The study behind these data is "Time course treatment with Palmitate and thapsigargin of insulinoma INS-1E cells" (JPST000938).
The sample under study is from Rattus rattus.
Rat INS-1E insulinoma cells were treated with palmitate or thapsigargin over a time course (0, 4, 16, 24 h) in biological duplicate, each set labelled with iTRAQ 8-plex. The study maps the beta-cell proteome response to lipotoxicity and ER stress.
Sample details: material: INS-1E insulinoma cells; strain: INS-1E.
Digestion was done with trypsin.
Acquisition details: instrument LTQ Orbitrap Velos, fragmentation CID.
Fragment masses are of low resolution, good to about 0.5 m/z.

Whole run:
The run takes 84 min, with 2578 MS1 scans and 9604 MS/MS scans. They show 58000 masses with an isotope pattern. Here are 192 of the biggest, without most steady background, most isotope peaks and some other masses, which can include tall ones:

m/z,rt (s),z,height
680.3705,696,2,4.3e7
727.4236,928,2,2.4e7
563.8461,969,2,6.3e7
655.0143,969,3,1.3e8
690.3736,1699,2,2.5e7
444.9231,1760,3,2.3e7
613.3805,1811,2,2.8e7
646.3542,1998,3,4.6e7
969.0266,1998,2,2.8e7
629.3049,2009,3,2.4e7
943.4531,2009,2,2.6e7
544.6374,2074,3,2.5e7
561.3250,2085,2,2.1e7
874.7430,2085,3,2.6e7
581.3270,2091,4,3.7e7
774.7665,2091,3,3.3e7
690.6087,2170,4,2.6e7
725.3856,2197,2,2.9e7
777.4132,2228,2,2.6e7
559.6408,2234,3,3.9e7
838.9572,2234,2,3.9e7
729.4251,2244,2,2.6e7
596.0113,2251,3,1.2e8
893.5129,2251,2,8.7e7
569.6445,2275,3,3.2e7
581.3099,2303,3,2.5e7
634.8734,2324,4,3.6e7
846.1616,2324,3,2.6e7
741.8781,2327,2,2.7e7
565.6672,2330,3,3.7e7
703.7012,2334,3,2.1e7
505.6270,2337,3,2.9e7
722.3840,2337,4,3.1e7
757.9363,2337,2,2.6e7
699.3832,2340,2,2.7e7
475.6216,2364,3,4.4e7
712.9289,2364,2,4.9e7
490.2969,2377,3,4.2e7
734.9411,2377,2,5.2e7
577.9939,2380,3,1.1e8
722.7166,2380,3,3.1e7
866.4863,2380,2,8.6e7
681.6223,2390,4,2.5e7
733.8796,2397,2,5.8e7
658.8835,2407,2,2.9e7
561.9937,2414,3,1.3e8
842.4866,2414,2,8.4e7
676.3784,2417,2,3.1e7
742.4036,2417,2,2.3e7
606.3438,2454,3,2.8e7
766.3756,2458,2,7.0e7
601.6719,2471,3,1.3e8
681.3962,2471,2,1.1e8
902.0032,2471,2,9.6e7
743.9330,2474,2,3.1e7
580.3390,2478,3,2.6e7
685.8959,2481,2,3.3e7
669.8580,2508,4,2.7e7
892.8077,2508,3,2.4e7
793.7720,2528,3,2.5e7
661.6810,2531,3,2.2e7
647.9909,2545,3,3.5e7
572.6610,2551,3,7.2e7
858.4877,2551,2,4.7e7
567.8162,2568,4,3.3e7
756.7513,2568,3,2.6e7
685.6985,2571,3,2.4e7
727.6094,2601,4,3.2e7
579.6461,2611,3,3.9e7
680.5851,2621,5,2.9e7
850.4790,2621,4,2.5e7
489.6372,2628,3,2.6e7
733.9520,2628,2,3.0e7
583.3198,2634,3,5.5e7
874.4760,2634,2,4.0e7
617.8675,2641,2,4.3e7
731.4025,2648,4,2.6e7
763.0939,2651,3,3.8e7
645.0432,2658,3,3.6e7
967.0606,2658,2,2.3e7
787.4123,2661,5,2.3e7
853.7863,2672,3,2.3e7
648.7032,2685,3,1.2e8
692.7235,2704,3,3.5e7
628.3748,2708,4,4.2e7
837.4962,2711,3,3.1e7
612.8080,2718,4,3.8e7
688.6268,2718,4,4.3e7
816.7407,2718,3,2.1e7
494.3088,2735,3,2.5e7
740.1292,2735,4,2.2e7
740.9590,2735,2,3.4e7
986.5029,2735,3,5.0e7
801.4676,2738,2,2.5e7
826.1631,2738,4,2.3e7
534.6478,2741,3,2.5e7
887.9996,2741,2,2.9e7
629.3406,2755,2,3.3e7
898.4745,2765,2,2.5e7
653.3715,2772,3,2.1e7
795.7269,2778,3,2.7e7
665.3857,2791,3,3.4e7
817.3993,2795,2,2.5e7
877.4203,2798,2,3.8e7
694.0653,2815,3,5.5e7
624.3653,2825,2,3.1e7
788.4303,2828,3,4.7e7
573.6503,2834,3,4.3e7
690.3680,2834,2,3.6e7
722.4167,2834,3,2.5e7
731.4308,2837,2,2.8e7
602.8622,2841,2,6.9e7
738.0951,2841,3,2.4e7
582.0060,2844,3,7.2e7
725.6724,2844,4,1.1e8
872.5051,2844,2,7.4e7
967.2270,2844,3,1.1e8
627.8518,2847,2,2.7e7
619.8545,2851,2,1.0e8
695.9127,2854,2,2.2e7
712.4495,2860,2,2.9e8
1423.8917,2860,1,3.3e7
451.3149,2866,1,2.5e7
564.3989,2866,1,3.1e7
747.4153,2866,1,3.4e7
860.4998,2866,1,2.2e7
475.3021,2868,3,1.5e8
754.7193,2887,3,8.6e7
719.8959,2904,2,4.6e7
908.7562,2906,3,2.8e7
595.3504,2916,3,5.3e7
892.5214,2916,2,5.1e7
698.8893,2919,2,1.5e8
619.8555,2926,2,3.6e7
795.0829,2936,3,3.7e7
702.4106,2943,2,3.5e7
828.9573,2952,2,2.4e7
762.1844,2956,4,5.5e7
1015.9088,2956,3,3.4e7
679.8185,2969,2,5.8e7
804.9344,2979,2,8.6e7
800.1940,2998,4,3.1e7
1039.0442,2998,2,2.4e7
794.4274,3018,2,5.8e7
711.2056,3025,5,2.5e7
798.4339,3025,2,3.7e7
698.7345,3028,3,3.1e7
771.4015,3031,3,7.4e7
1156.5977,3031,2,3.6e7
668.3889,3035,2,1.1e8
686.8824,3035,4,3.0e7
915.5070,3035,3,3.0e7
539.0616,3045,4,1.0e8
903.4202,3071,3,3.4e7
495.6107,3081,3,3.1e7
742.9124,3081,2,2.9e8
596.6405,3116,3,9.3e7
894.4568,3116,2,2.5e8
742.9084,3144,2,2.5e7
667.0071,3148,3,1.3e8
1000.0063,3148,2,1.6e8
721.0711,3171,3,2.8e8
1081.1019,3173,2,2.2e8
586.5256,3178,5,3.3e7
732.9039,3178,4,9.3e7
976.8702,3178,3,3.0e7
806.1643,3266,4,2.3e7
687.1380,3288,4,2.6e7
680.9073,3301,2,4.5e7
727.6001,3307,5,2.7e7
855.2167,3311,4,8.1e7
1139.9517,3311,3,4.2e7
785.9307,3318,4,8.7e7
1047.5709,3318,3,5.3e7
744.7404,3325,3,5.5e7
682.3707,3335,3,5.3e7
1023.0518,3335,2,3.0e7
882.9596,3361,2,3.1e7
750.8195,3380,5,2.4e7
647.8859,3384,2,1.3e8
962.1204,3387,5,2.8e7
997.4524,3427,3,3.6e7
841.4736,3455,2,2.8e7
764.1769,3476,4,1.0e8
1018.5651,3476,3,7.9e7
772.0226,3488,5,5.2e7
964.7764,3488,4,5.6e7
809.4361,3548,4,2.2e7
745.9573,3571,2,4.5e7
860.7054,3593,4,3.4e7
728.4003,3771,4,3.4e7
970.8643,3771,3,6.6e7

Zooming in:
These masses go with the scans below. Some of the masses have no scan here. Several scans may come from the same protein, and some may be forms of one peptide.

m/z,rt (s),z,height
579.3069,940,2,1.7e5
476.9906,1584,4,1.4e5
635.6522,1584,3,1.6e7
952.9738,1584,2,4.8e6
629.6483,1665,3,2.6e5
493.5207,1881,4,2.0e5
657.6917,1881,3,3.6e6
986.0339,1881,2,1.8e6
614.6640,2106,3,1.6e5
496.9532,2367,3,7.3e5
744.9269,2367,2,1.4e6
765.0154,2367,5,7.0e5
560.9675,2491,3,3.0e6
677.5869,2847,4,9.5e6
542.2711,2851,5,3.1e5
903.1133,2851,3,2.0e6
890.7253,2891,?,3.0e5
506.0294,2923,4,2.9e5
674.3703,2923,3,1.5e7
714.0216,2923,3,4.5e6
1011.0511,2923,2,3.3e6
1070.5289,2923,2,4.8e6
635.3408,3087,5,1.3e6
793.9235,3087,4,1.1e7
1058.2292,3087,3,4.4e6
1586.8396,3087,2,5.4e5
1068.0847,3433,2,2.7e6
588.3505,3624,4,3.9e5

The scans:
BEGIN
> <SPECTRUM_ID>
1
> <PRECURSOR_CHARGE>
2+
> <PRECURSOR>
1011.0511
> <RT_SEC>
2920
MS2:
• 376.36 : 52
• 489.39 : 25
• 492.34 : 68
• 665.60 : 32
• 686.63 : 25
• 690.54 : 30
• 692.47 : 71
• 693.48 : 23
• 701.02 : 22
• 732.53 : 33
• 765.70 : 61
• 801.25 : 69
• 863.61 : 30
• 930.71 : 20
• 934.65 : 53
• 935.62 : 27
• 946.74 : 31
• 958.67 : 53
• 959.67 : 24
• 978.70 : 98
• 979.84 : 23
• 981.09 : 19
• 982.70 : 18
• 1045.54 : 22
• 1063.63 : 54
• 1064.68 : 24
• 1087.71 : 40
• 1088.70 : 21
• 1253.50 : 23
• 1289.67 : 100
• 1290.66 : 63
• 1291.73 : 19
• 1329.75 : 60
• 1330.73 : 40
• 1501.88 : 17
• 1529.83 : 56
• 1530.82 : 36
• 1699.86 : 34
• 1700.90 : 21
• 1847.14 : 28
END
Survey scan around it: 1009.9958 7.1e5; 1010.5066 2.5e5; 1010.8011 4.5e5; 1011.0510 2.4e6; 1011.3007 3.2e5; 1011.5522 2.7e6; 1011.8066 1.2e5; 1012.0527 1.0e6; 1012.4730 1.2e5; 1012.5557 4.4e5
Proposed peptide: [+304.2054]-ALSRPEELEAEAVFR
Estimated confidence: confident, 99%
Ions assigned:
  492.34 y4
  692.47 y6
  934.65 y8
  1063.63 y9
  1289.67 y11
  376.36 b1
  489.39 b2
  732.53 b4
  958.67 b6
  1087.71 b7
  1329.75 b9
  665.60 b9++
  701.02 b10++
  1529.83 b11
  765.70 b11++
  801.25 b12++
  1699.86 b13
  1847.14 b14
  1045.54 y9-H2O
  930.71 a6
  1501.88 a11
  693.48 y6 isotope
  935.62 y8 isotope
  959.67 b6 isotope
  1064.68 y9 isotope
  1088.70 b7 isotope
  1290.66 y11 isotope
  1330.73 b9 isotope
  1530.82 b11 isotope
  1700.90 b13 isotope

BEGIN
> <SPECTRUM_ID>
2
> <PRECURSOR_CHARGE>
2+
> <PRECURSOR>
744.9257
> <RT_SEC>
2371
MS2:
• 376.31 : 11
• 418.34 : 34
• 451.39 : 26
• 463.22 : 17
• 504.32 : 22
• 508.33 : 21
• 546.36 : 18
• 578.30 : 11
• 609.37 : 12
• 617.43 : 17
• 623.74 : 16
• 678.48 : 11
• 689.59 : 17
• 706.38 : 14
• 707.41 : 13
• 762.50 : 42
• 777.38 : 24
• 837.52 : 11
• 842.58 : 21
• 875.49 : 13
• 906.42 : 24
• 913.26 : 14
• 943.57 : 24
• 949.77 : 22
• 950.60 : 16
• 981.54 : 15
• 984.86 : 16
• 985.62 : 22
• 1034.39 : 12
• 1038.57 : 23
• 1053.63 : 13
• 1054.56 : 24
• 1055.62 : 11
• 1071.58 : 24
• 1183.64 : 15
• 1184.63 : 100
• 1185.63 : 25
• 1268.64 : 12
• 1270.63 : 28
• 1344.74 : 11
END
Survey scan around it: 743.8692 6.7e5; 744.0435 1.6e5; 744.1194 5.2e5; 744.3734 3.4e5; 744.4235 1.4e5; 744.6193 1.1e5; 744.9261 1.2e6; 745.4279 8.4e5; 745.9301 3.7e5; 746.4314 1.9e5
Proposed peptide: [+304.2054]-IQTDFEK[+304.2054]
Estimated confidence: confident, 98%
Ions assigned:
  451.39 y1
  842.58 y4
  943.57 y5
  1071.58 y6
  418.34 b1
  546.36 b2
  762.50 b4
  1038.57 b6
  1053.63 y6-H2O
  1054.56 y6-NH3
  1055.62 y6-NH3 isotope

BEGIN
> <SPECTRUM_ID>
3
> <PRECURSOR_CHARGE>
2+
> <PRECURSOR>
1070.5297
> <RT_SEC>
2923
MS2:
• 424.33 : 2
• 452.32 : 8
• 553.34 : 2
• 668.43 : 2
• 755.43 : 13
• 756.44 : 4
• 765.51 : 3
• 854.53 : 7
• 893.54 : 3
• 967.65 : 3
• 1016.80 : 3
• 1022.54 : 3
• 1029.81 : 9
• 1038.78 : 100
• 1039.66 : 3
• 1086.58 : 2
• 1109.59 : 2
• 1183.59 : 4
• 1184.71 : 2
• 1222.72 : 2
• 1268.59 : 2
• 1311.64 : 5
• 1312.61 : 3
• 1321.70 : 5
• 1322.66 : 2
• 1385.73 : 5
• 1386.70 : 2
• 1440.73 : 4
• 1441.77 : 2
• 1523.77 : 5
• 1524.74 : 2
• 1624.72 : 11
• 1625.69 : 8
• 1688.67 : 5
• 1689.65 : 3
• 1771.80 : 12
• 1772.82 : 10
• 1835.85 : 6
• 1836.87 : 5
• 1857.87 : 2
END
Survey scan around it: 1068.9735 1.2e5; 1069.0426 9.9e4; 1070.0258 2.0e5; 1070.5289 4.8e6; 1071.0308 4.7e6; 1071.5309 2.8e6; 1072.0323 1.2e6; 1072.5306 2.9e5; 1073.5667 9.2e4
Proposed peptide: [+304.2054]-FTM[+15.9949]EQESLVSTYTQR
Estimated confidence: confident, 99%
Ions assigned:
  668.43 y5
  755.43 y6
  854.53 y7
  967.65 y8
  1183.59 y10
  1311.64 y11
  1440.73 y12
  1688.67 y14
  452.32 b1
  553.34 b2
  1086.58 b6
  1385.73 b9
  1268.59 b8-H2O
  424.33 a1
  756.44 y6 isotope
  1184.71 y10 isotope
  1312.61 y11 isotope
  1386.70 b9 isotope
  1441.77 y12 isotope
  1689.65 y14 isotope

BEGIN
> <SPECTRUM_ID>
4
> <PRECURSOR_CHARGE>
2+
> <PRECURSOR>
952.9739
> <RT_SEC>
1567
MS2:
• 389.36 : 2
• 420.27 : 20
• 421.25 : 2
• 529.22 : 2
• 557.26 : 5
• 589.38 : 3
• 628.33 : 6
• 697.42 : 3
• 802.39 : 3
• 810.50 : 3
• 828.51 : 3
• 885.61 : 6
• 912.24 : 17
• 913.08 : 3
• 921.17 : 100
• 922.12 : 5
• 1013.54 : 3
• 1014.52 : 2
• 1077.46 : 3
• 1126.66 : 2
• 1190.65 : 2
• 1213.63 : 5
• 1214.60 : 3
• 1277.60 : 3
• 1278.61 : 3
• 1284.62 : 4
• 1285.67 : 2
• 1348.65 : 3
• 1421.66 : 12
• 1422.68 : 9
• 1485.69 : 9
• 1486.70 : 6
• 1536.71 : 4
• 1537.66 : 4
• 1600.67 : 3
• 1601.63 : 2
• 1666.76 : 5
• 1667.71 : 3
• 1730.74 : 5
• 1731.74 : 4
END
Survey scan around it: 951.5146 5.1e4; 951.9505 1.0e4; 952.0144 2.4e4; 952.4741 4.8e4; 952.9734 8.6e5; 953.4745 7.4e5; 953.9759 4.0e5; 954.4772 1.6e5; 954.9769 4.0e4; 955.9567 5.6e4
Proposed peptide: [+304.2054]-DHASIQM[+15.9949]NVAEVDR
Estimated confidence: confident, 99%
Ions assigned:
  589.38 y5
  802.39 y7
  1077.46 y9
  1190.65 y10
  1277.60 y11
  1348.65 y12
  1485.69 y13
  420.27 b1
  557.26 b2
  628.33 b3
  828.51 b5
  1730.74 b13
  697.42 b4-H2O
  810.50 b5-H2O
  529.22 a2
  421.25 b1 isotope
  1278.61 y11 isotope
  1486.70 y13 isotope
  1731.74 b13 isotope

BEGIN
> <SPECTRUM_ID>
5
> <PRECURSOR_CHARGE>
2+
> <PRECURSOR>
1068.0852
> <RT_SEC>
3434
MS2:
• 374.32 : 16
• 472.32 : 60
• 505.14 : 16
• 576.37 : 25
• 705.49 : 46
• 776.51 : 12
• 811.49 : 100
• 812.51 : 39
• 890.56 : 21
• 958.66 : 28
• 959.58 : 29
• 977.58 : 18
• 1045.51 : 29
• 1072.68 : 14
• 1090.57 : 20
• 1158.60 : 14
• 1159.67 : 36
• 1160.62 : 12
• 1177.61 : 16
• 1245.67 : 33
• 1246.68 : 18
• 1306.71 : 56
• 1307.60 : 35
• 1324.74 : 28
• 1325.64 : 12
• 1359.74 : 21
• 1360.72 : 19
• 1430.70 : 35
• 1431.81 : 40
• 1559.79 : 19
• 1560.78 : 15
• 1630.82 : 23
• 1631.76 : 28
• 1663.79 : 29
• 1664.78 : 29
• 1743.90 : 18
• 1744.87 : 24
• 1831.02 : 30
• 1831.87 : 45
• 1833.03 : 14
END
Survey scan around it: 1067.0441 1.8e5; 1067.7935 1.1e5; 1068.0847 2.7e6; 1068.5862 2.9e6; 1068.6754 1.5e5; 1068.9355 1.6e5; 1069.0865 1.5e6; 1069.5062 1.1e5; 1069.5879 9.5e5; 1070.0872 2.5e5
Proposed peptide: [+304.2054]-SLAEANSLSFPLEPLSR
Estimated confidence: confident, 99%
Ions assigned:
  472.32 y4
  811.49 y7
  958.66 y8
  1045.51 y9
  1158.60 y10
  1245.67 y11
  1359.74 y12
  1430.70 y13
  1559.79 y14
  1630.82 y15
  1743.90 y16
  505.14 b2
  576.37 b3
  705.49 b4
  776.51 b5
  890.56 b6
  977.58 b7
  1090.57 b8
  1177.61 b9
  1324.74 b10
  1663.79 b13
  959.58 b7-H2O
  1072.68 b8-H2O
  1159.67 b9-H2O
  1306.71 b10-H2O
  812.51 y7 isotope
  1246.68 y11 isotope
  1307.60 b10-H2O isotope
  1325.64 b10 isotope
  1360.72 y12 isotope
  1560.78 y14 isotope
  1631.76 y15 isotope
  1664.78 b13 isotope
  1744.87 y16 isotope

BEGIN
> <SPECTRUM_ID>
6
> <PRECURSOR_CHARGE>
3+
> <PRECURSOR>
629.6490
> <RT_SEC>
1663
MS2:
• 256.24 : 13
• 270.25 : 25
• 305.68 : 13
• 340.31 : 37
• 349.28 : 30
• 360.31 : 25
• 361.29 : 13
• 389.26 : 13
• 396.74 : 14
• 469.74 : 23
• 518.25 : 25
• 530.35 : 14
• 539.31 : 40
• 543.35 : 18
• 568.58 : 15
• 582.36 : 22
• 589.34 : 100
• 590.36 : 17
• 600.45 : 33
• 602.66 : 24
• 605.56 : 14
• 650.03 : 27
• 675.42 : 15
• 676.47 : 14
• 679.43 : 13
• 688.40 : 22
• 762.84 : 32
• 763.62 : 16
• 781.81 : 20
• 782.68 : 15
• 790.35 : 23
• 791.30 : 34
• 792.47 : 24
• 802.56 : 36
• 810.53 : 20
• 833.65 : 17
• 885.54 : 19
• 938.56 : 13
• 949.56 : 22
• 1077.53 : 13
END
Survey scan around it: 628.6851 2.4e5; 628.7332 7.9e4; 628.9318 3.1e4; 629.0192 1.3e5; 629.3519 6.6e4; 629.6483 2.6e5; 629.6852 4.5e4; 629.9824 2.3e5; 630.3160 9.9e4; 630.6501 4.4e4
Compared with scan 4, this peptide measures about 18.01 Da lighter. Shared peaks include scan 4's y5, y7 and y9. Shifted by that mass: that scan's b5 to 810.53.
Proposed peptide: [+304.2054]-D[-18.0106]HASIQM[+15.9949]NVAEVDR
Estimated confidence: leaning, 80%
Not ruled out: [+304.2054]-DHAS[-18.0106]IQM[+15.9949]NVAEVDR - doubtful, 5%
Ions assigned, assuming the first:
  389.26 y3
  518.25 y4
  589.34 y5
  688.40 y6
  802.56 y7
  949.56 y8
  1077.53 y9
  270.25 b2++
  305.68 b3++
  349.28 b4++
  810.53 b5
  938.56 b6
  469.74 b6++
  543.35 b7++
  600.45 b8++
  650.03 b9++
  530.35 y9-H2O++
  679.43 b4-H2O
  582.36 a3
  539.31 b2 or y9++
  590.36 y5 isotope

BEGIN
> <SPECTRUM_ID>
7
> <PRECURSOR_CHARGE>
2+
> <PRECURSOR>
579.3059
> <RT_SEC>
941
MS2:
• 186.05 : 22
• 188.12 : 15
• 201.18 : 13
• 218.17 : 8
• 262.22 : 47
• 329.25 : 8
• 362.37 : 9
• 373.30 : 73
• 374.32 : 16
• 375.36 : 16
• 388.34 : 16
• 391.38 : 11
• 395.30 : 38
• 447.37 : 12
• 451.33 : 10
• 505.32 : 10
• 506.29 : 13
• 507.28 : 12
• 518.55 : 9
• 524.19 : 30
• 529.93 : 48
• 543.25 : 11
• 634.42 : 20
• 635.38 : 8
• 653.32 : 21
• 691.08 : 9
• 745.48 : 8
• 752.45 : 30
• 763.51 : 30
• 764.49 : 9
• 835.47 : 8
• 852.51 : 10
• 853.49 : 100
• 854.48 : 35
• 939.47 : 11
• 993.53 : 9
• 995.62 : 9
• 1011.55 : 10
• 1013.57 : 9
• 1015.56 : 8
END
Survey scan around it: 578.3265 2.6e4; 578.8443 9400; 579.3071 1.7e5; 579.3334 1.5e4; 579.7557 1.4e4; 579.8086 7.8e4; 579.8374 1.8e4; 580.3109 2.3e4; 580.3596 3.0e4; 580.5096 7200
Proposed peptide: [+304.2054]-TVEEYGR
Estimated confidence: fairly confident, 95%
Ions assigned:
  395.30 y3
  524.19 y4
  653.32 y5
  752.45 y6
  505.32 b2
  634.42 b3
  763.51 b4
  506.29 y4-H2O
  745.48 b4-H2O
  764.49 b4 isotope

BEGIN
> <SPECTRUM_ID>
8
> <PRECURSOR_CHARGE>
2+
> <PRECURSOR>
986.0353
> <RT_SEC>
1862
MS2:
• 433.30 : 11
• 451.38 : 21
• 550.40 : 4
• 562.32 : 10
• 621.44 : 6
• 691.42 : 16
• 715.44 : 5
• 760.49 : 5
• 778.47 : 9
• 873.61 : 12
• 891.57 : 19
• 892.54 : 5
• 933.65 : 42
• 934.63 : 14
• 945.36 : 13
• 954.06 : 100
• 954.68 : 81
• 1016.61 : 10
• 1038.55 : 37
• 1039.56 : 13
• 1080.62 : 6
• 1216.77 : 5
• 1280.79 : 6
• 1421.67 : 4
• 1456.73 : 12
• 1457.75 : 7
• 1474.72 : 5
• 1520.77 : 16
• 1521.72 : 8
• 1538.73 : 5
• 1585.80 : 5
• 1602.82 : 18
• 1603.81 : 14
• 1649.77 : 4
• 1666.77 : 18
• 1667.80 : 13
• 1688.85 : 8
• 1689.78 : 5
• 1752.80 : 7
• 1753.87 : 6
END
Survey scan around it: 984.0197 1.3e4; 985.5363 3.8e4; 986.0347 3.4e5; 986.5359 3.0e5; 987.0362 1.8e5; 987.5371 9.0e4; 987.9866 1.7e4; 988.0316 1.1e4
Proposed peptide: [+304.2054]-QEESLM[+15.9949]PSQAVK[+304.2054]
Estimated confidence: confident, 99%
Ions assigned:
  451.38 y1
  550.40 y2
  621.44 y3
  933.65 y6
  1080.62 y7
  1280.79 y9
  1538.73 y11
  433.30 b1
  562.32 b2
  691.42 b3
  778.47 b4
  891.57 b5
  1038.55 b6
  1421.67 b10
  1520.77 b11
  760.49 b4-H2O
  873.61 b5-H2O
  892.54 b5 isotope
  934.63 y6 isotope
  1039.56 b6 isotope
  1521.72 b11 isotope

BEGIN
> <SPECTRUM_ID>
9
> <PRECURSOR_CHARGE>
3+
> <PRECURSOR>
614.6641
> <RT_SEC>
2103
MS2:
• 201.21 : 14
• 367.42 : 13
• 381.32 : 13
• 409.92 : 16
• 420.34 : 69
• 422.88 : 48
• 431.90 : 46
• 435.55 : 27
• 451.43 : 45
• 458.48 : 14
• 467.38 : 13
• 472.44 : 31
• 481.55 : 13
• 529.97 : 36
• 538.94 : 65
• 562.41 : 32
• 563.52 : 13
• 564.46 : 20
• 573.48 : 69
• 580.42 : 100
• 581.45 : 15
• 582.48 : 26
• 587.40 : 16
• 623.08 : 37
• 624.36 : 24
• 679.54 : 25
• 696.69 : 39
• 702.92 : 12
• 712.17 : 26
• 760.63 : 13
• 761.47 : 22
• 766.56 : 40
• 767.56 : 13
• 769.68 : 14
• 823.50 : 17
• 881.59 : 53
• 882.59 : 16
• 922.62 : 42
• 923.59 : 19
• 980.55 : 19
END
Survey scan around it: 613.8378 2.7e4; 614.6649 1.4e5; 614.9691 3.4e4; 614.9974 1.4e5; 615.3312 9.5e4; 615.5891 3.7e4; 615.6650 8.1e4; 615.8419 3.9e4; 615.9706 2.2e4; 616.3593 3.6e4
Proposed peptide: [+304.2054]-DFGHTVDSVEK[+304.2054]
Estimated confidence: confident, 99%
Ions assigned:
  451.43 y1
  580.42 y2
  679.54 y3
  766.56 y4
  881.59 y5
  980.55 y6
  712.17 y10++
  420.34 b1
  624.36 b3
  761.47 b4
  381.32 b4++
  431.90 b5++
  481.55 b6++
  538.94 b7++
  582.48 b8++
  696.69 b10++
  702.92 y10-H2O++
  422.88 b5-H2O++
  472.44 b6-H2O++
  529.97 b7-H2O++
  573.48 b8-H2O++
  623.08 b9-H2O++
  581.45 y2 isotope
  767.56 y4 isotope
  882.59 y5 isotope

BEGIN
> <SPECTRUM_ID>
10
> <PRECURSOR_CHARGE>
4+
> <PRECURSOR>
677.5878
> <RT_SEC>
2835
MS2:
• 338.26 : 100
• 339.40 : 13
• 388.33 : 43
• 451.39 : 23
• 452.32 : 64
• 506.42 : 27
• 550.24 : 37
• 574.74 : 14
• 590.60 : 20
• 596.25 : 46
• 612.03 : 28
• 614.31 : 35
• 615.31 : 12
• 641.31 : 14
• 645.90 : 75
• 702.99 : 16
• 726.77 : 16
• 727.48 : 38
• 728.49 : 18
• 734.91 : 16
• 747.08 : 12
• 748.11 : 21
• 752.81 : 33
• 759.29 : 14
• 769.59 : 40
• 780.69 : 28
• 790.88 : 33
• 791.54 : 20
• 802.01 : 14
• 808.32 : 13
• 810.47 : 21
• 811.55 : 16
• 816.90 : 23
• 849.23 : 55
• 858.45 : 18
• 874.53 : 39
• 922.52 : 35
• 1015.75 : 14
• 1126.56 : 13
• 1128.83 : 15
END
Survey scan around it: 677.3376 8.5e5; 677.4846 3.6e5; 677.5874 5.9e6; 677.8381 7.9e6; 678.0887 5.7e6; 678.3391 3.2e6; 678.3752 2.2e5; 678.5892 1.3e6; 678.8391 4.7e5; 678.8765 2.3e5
Proposed peptide: [+304.2054]-M[+15.9949]PEEDNK[+304.2054]IDHFIM[+15.9949]EYR
Estimated confidence: confident, 99%
Ions assigned:
  338.26 y2
  614.31 y4
  727.48 y5
  874.53 y6
  506.42 y7++
  1126.56 y8
  596.25 y11+++
  1015.75 y13++
  1128.83 y15++
  752.81 y15+++
  452.32 b1
  922.52 b5
  734.91 b7++
  791.54 b8++
  849.23 b9++
  748.11 b13+++
  615.31 y4 isotope
  728.49 y5 isotope

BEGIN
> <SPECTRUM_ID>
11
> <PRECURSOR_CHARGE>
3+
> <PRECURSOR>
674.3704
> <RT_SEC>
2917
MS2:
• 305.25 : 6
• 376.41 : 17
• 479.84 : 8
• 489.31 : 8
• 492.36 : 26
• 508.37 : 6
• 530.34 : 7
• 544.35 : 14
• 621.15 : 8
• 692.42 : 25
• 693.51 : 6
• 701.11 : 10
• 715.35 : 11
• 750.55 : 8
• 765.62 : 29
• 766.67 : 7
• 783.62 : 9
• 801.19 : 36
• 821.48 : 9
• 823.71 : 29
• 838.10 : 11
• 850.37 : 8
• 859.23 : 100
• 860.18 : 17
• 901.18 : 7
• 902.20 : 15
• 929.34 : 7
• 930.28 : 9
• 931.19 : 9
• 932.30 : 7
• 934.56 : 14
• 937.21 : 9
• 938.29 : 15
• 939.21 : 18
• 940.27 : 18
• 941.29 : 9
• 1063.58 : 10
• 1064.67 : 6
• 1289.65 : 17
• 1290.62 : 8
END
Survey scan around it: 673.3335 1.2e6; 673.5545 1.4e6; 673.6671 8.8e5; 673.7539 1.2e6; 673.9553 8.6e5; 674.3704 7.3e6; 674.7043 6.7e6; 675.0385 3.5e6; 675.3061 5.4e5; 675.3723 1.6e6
Same neutral mass as scan 1, at another charge and at about the same time. Recurring here: that scan's b10++, b11++, b12++, y4, y6, y8, y9 and y11.
Proposed peptide: [+304.2054]-ALSRPEELEAEAVFR
Estimated confidence: confident, 99%
Ions assigned:
  492.36 y4
  692.42 y6
  821.48 y7
  934.56 y8
  1063.58 y9
  1289.65 y11
  823.71 y14++
  376.41 b1
  489.31 b2
  479.84 b6++
  544.35 b7++
  701.11 b10++
  765.62 b11++
  801.19 b12++
  850.37 b13++
  305.25 y2-NH3
  693.51 y6 isotope
  1064.67 y9 isotope
  1290.62 y11 isotope

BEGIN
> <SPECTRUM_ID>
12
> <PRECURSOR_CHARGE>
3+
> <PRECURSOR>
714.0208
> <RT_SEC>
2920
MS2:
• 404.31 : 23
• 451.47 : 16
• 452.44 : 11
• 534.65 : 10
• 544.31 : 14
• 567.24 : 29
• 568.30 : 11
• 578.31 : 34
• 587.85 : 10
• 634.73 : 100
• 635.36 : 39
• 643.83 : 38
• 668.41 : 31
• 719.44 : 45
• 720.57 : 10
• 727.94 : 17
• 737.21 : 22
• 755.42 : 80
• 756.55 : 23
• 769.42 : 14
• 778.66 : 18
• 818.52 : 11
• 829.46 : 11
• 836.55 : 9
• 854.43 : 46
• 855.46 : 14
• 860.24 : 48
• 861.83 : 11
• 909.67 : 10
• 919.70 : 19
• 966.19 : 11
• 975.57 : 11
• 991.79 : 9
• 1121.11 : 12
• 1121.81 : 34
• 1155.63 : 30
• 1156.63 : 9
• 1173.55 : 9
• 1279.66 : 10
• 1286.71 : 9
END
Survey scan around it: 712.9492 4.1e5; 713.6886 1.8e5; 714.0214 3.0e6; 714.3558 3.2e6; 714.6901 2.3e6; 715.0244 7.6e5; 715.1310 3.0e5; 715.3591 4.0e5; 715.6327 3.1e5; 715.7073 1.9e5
The same neutral mass as scan 3, in a different charge state and at about the same time. Shared peaks include that scan's y5, y6 and y7.
Proposed peptide: [+304.2054]-FTM[+15.9949]EQESLVSTYTQR
Estimated confidence: confident, 99%
Ions assigned:
  404.31 y3
  567.24 y4
  668.41 y5
  755.42 y6
  854.43 y7
  829.46 b4
  1173.55 b7
  1286.71 b8
  643.83 b8++
  737.21 b10++
  919.70 b13++
  578.31 b7-H2O++
  634.73 b8-H2O++
  727.94 b10-H2O++
  778.66 b11-H2O++
  860.24 b12-H2O++
  568.30 y4 isotope
  756.55 y6 isotope
  855.46 y7 isotope

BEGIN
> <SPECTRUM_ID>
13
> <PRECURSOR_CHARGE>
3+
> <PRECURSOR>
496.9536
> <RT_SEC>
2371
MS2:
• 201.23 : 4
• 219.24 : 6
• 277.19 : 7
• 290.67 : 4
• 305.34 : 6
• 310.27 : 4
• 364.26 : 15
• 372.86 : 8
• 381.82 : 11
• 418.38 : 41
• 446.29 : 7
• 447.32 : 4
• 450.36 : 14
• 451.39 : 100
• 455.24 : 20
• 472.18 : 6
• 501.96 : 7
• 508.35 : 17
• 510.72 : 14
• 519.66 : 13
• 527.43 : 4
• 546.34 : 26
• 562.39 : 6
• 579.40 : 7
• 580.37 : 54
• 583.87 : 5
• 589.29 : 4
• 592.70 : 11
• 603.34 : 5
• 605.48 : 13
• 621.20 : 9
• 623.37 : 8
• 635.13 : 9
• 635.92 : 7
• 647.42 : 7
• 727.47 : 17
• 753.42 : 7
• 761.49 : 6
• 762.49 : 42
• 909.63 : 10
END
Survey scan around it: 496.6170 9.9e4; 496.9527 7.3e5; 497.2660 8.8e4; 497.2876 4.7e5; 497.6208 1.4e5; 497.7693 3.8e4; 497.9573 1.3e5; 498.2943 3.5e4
The same neutral mass as scan 2, at another charge and at about the same time. The peaks in common include scan 2's b1, b2, b4 and y1.
Proposed peptide: [+304.2054]-IQTDFEK[+304.2054]
Estimated confidence: confident, 99%
Ions assigned:
  451.39 y1
  580.37 y2
  290.67 y2++
  727.47 y3
  364.26 y3++
  472.18 y5++
  418.38 b1
  546.34 b2
  647.42 b3
  762.49 b4
  381.82 b4++
  909.63 b5
  455.24 b5++
  519.66 b6++
  562.39 y2-H2O
  527.43 y6-H2O++
  372.86 b4-H2O++
  446.29 b5-H2O++
  510.72 b6-H2O++

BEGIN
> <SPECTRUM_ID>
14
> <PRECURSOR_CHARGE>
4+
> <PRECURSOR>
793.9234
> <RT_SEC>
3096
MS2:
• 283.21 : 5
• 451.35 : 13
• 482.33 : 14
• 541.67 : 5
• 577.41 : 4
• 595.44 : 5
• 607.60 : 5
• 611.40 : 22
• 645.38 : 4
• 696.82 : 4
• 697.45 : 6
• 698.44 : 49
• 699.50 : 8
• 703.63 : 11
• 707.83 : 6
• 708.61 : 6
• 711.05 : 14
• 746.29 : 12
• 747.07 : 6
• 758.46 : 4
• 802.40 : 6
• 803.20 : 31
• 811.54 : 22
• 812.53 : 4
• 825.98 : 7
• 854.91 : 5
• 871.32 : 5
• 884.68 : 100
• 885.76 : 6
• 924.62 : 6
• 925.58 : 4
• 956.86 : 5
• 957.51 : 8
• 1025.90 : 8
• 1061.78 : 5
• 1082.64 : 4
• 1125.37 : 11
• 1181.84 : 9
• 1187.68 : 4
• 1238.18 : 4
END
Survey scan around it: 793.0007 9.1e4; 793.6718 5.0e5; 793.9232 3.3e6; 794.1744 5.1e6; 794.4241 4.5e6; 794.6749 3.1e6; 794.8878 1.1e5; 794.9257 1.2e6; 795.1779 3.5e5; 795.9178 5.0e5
Proposed peptide: [+304.2054]-EVDRYDAPGIALYPGQAQLLSC[+57.0215]K[+304.2054]
Estimated confidence: confident, 99%
Ions assigned:
  451.35 y1
  611.40 y2
  698.44 y3
  811.54 y4
  924.62 y5
  703.63 y10++
  1082.64 b6
  577.41 b7++
  711.05 b10++
  746.29 b11++
  803.20 b12++
  884.68 b13++
  1125.37 b18++
  1181.84 b19++
  1238.18 b20++
  699.50 y3 isotope
  812.53 y4 isotope
  925.58 y5 isotope

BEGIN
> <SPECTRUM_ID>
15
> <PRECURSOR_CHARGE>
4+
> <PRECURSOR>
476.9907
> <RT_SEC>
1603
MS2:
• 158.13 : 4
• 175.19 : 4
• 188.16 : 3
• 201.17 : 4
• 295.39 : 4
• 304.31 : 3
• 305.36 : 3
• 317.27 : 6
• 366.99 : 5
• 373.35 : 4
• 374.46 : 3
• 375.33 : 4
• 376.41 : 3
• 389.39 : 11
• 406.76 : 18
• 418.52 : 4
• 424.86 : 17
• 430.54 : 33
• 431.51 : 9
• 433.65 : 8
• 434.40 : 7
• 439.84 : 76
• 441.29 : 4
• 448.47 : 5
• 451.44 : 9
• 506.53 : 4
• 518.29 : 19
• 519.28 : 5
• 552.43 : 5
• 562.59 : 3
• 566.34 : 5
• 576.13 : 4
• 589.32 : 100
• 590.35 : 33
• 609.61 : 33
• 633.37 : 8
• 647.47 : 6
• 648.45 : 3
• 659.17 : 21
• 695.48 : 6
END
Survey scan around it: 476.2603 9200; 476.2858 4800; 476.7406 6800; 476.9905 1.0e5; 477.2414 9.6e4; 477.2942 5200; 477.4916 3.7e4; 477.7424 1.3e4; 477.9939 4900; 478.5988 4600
Proposed peptide: [+304.2054]-DHASIQM[+15.9949]NVAEVDR
Estimated confidence: fairly confident, 90%
Ions assigned:
  175.19 y1
  389.39 y3
  518.29 y4
  589.32 y5
  552.43 b7++
  609.61 b8++
  659.17 b9++
  158.13 y1-NH3
  519.28 y4 isotope
  590.35 y5 isotope

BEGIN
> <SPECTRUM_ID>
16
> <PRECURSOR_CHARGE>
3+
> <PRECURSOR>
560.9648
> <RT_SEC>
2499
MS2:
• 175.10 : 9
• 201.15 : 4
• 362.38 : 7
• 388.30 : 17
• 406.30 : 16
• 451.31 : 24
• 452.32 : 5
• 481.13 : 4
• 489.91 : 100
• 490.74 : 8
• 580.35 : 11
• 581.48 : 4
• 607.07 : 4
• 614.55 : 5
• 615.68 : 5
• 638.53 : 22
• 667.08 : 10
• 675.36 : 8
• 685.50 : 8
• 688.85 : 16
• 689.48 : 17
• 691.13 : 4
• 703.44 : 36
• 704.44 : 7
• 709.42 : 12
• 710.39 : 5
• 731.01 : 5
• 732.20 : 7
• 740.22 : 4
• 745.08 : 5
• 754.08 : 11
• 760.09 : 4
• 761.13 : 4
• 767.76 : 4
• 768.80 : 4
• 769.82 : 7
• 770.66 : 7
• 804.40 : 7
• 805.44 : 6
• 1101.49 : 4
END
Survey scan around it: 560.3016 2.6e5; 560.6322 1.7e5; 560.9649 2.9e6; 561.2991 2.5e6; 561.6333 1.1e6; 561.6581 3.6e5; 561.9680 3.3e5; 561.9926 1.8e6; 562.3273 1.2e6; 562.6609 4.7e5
Proposed peptide: [+304.2054]-TPAEIREEFER
Estimated confidence: confident, 99%
Ions assigned:
  175.10 y1
  451.31 y3
  580.35 y4
  709.42 y5
  489.91 y7++
  638.53 y10++
  406.30 b1
  703.44 b4
  689.48 b9++
  754.08 b10++
  685.50 b4-H2O
  607.07 b8-H2O++
  745.08 b10-H2O++
  452.32 y3 isotope
  581.48 y4 isotope
  704.44 b4 isotope
  710.39 y5 isotope

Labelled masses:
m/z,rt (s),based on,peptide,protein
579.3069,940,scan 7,[+304.2054]-TVEEYGR,Spectrin beta chain (A6HCB4)
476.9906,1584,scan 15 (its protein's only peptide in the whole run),[+304.2054]-DHASIQM[+15.9949]NVAEVDR,Rps21 (rests on one peptide)
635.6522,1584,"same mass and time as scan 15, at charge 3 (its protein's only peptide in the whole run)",[+304.2054]-DHASIQM[+15.9949]NVAEVDR,Rps21 (rests on one peptide)
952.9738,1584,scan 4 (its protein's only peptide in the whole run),[+304.2054]-DHASIQM[+15.9949]NVAEVDR,Rps21 (rests on one peptide)
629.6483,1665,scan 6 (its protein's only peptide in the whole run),[+304.2054]-D[-18.0106]HASIQM[+15.9949]NVAEVDR (site uncertain),Rps21 (rests on one peptide)
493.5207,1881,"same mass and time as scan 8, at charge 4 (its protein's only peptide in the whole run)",[+304.2054]-QEESLM[+15.9949]PSQAVK[+304.2054],Ehd1 (rests on one peptide)
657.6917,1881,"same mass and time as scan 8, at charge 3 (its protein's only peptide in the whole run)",[+304.2054]-QEESLM[+15.9949]PSQAVK[+304.2054],Ehd1 (rests on one peptide)
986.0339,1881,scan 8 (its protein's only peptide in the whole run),[+304.2054]-QEESLM[+15.9949]PSQAVK[+304.2054],Ehd1 (rests on one peptide)
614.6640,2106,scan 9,[+304.2054]-DFGHTVDSVEK[+304.2054],Spectrin beta chain (A6HCB4)
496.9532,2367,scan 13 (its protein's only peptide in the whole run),[+304.2054]-IQTDFEK[+304.2054],Sf3a3 (rests on one peptide)
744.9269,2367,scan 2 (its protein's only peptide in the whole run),[+304.2054]-IQTDFEK[+304.2054],Sf3a3 (rests on one peptide)
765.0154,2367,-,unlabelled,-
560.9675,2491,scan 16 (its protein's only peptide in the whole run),[+304.2054]-TPAEIREEFER,Dnajc11 (rests on one peptide)
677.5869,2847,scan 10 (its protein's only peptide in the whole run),[+304.2054]-M[+15.9949]PEEDNK[+304.2054]IDHFIM[+15.9949]EYR,Fsd1l (rests on one peptide)
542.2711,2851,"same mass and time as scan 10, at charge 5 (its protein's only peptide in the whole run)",[+304.2054]-M[+15.9949]PEEDNK[+304.2054]IDHFIM[+15.9949]EYR,Fsd1l (rests on one peptide)
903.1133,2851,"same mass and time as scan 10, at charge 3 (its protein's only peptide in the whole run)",[+304.2054]-M[+15.9949]PEEDNK[+304.2054]IDHFIM[+15.9949]EYR,Fsd1l (rests on one peptide)
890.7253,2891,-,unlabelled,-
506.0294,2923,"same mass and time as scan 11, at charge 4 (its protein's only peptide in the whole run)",[+304.2054]-ALSRPEELEAEAVFR,Crmp1 (rests on one peptide)
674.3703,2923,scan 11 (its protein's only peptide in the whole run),[+304.2054]-ALSRPEELEAEAVFR,Crmp1 (rests on one peptide)
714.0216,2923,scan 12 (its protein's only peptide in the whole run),[+304.2054]-FTM[+15.9949]EQESLVSTYTQR,Sphkap (rests on one peptide)
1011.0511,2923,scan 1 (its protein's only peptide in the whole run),[+304.2054]-ALSRPEELEAEAVFR,Crmp1 (rests on one peptide)
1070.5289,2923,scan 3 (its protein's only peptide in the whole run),[+304.2054]-FTM[+15.9949]EQESLVSTYTQR,Sphkap (rests on one peptide)
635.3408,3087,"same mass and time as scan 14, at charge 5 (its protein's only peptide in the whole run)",[+304.2054]-EVDRYDAPGIALYPGQAQLLSC[+57.0215]K[+304.2054],Pacc1 (rests on one peptide)
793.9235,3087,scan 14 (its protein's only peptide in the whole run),[+304.2054]-EVDRYDAPGIALYPGQAQLLSC[+57.0215]K[+304.2054],Pacc1 (rests on one peptide)
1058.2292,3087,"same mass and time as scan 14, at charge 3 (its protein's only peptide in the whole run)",[+304.2054]-EVDRYDAPGIALYPGQAQLLSC[+57.0215]K[+304.2054],Pacc1 (rests on one peptide)
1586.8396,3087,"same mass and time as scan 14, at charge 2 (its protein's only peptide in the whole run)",[+304.2054]-EVDRYDAPGIALYPGQAQLLSC[+57.0215]K[+304.2054],Pacc1 (rests on one peptide)
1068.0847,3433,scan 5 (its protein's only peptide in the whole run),[+304.2054]-SLAEANSLSFPLEPLSR,"Similar to 5730405I09Rik protein (Predicted), isoform CRA_b (A6KPN3) (rests on one peptide)"
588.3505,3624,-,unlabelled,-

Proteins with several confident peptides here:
- Scans 7 and 9: 2 peptides of Spectrin beta chain (LOC314251, A6HCB4, Rattus norvegicus). These scans cover residues 1642-1648 and 2046-2056 of its 2347 residues.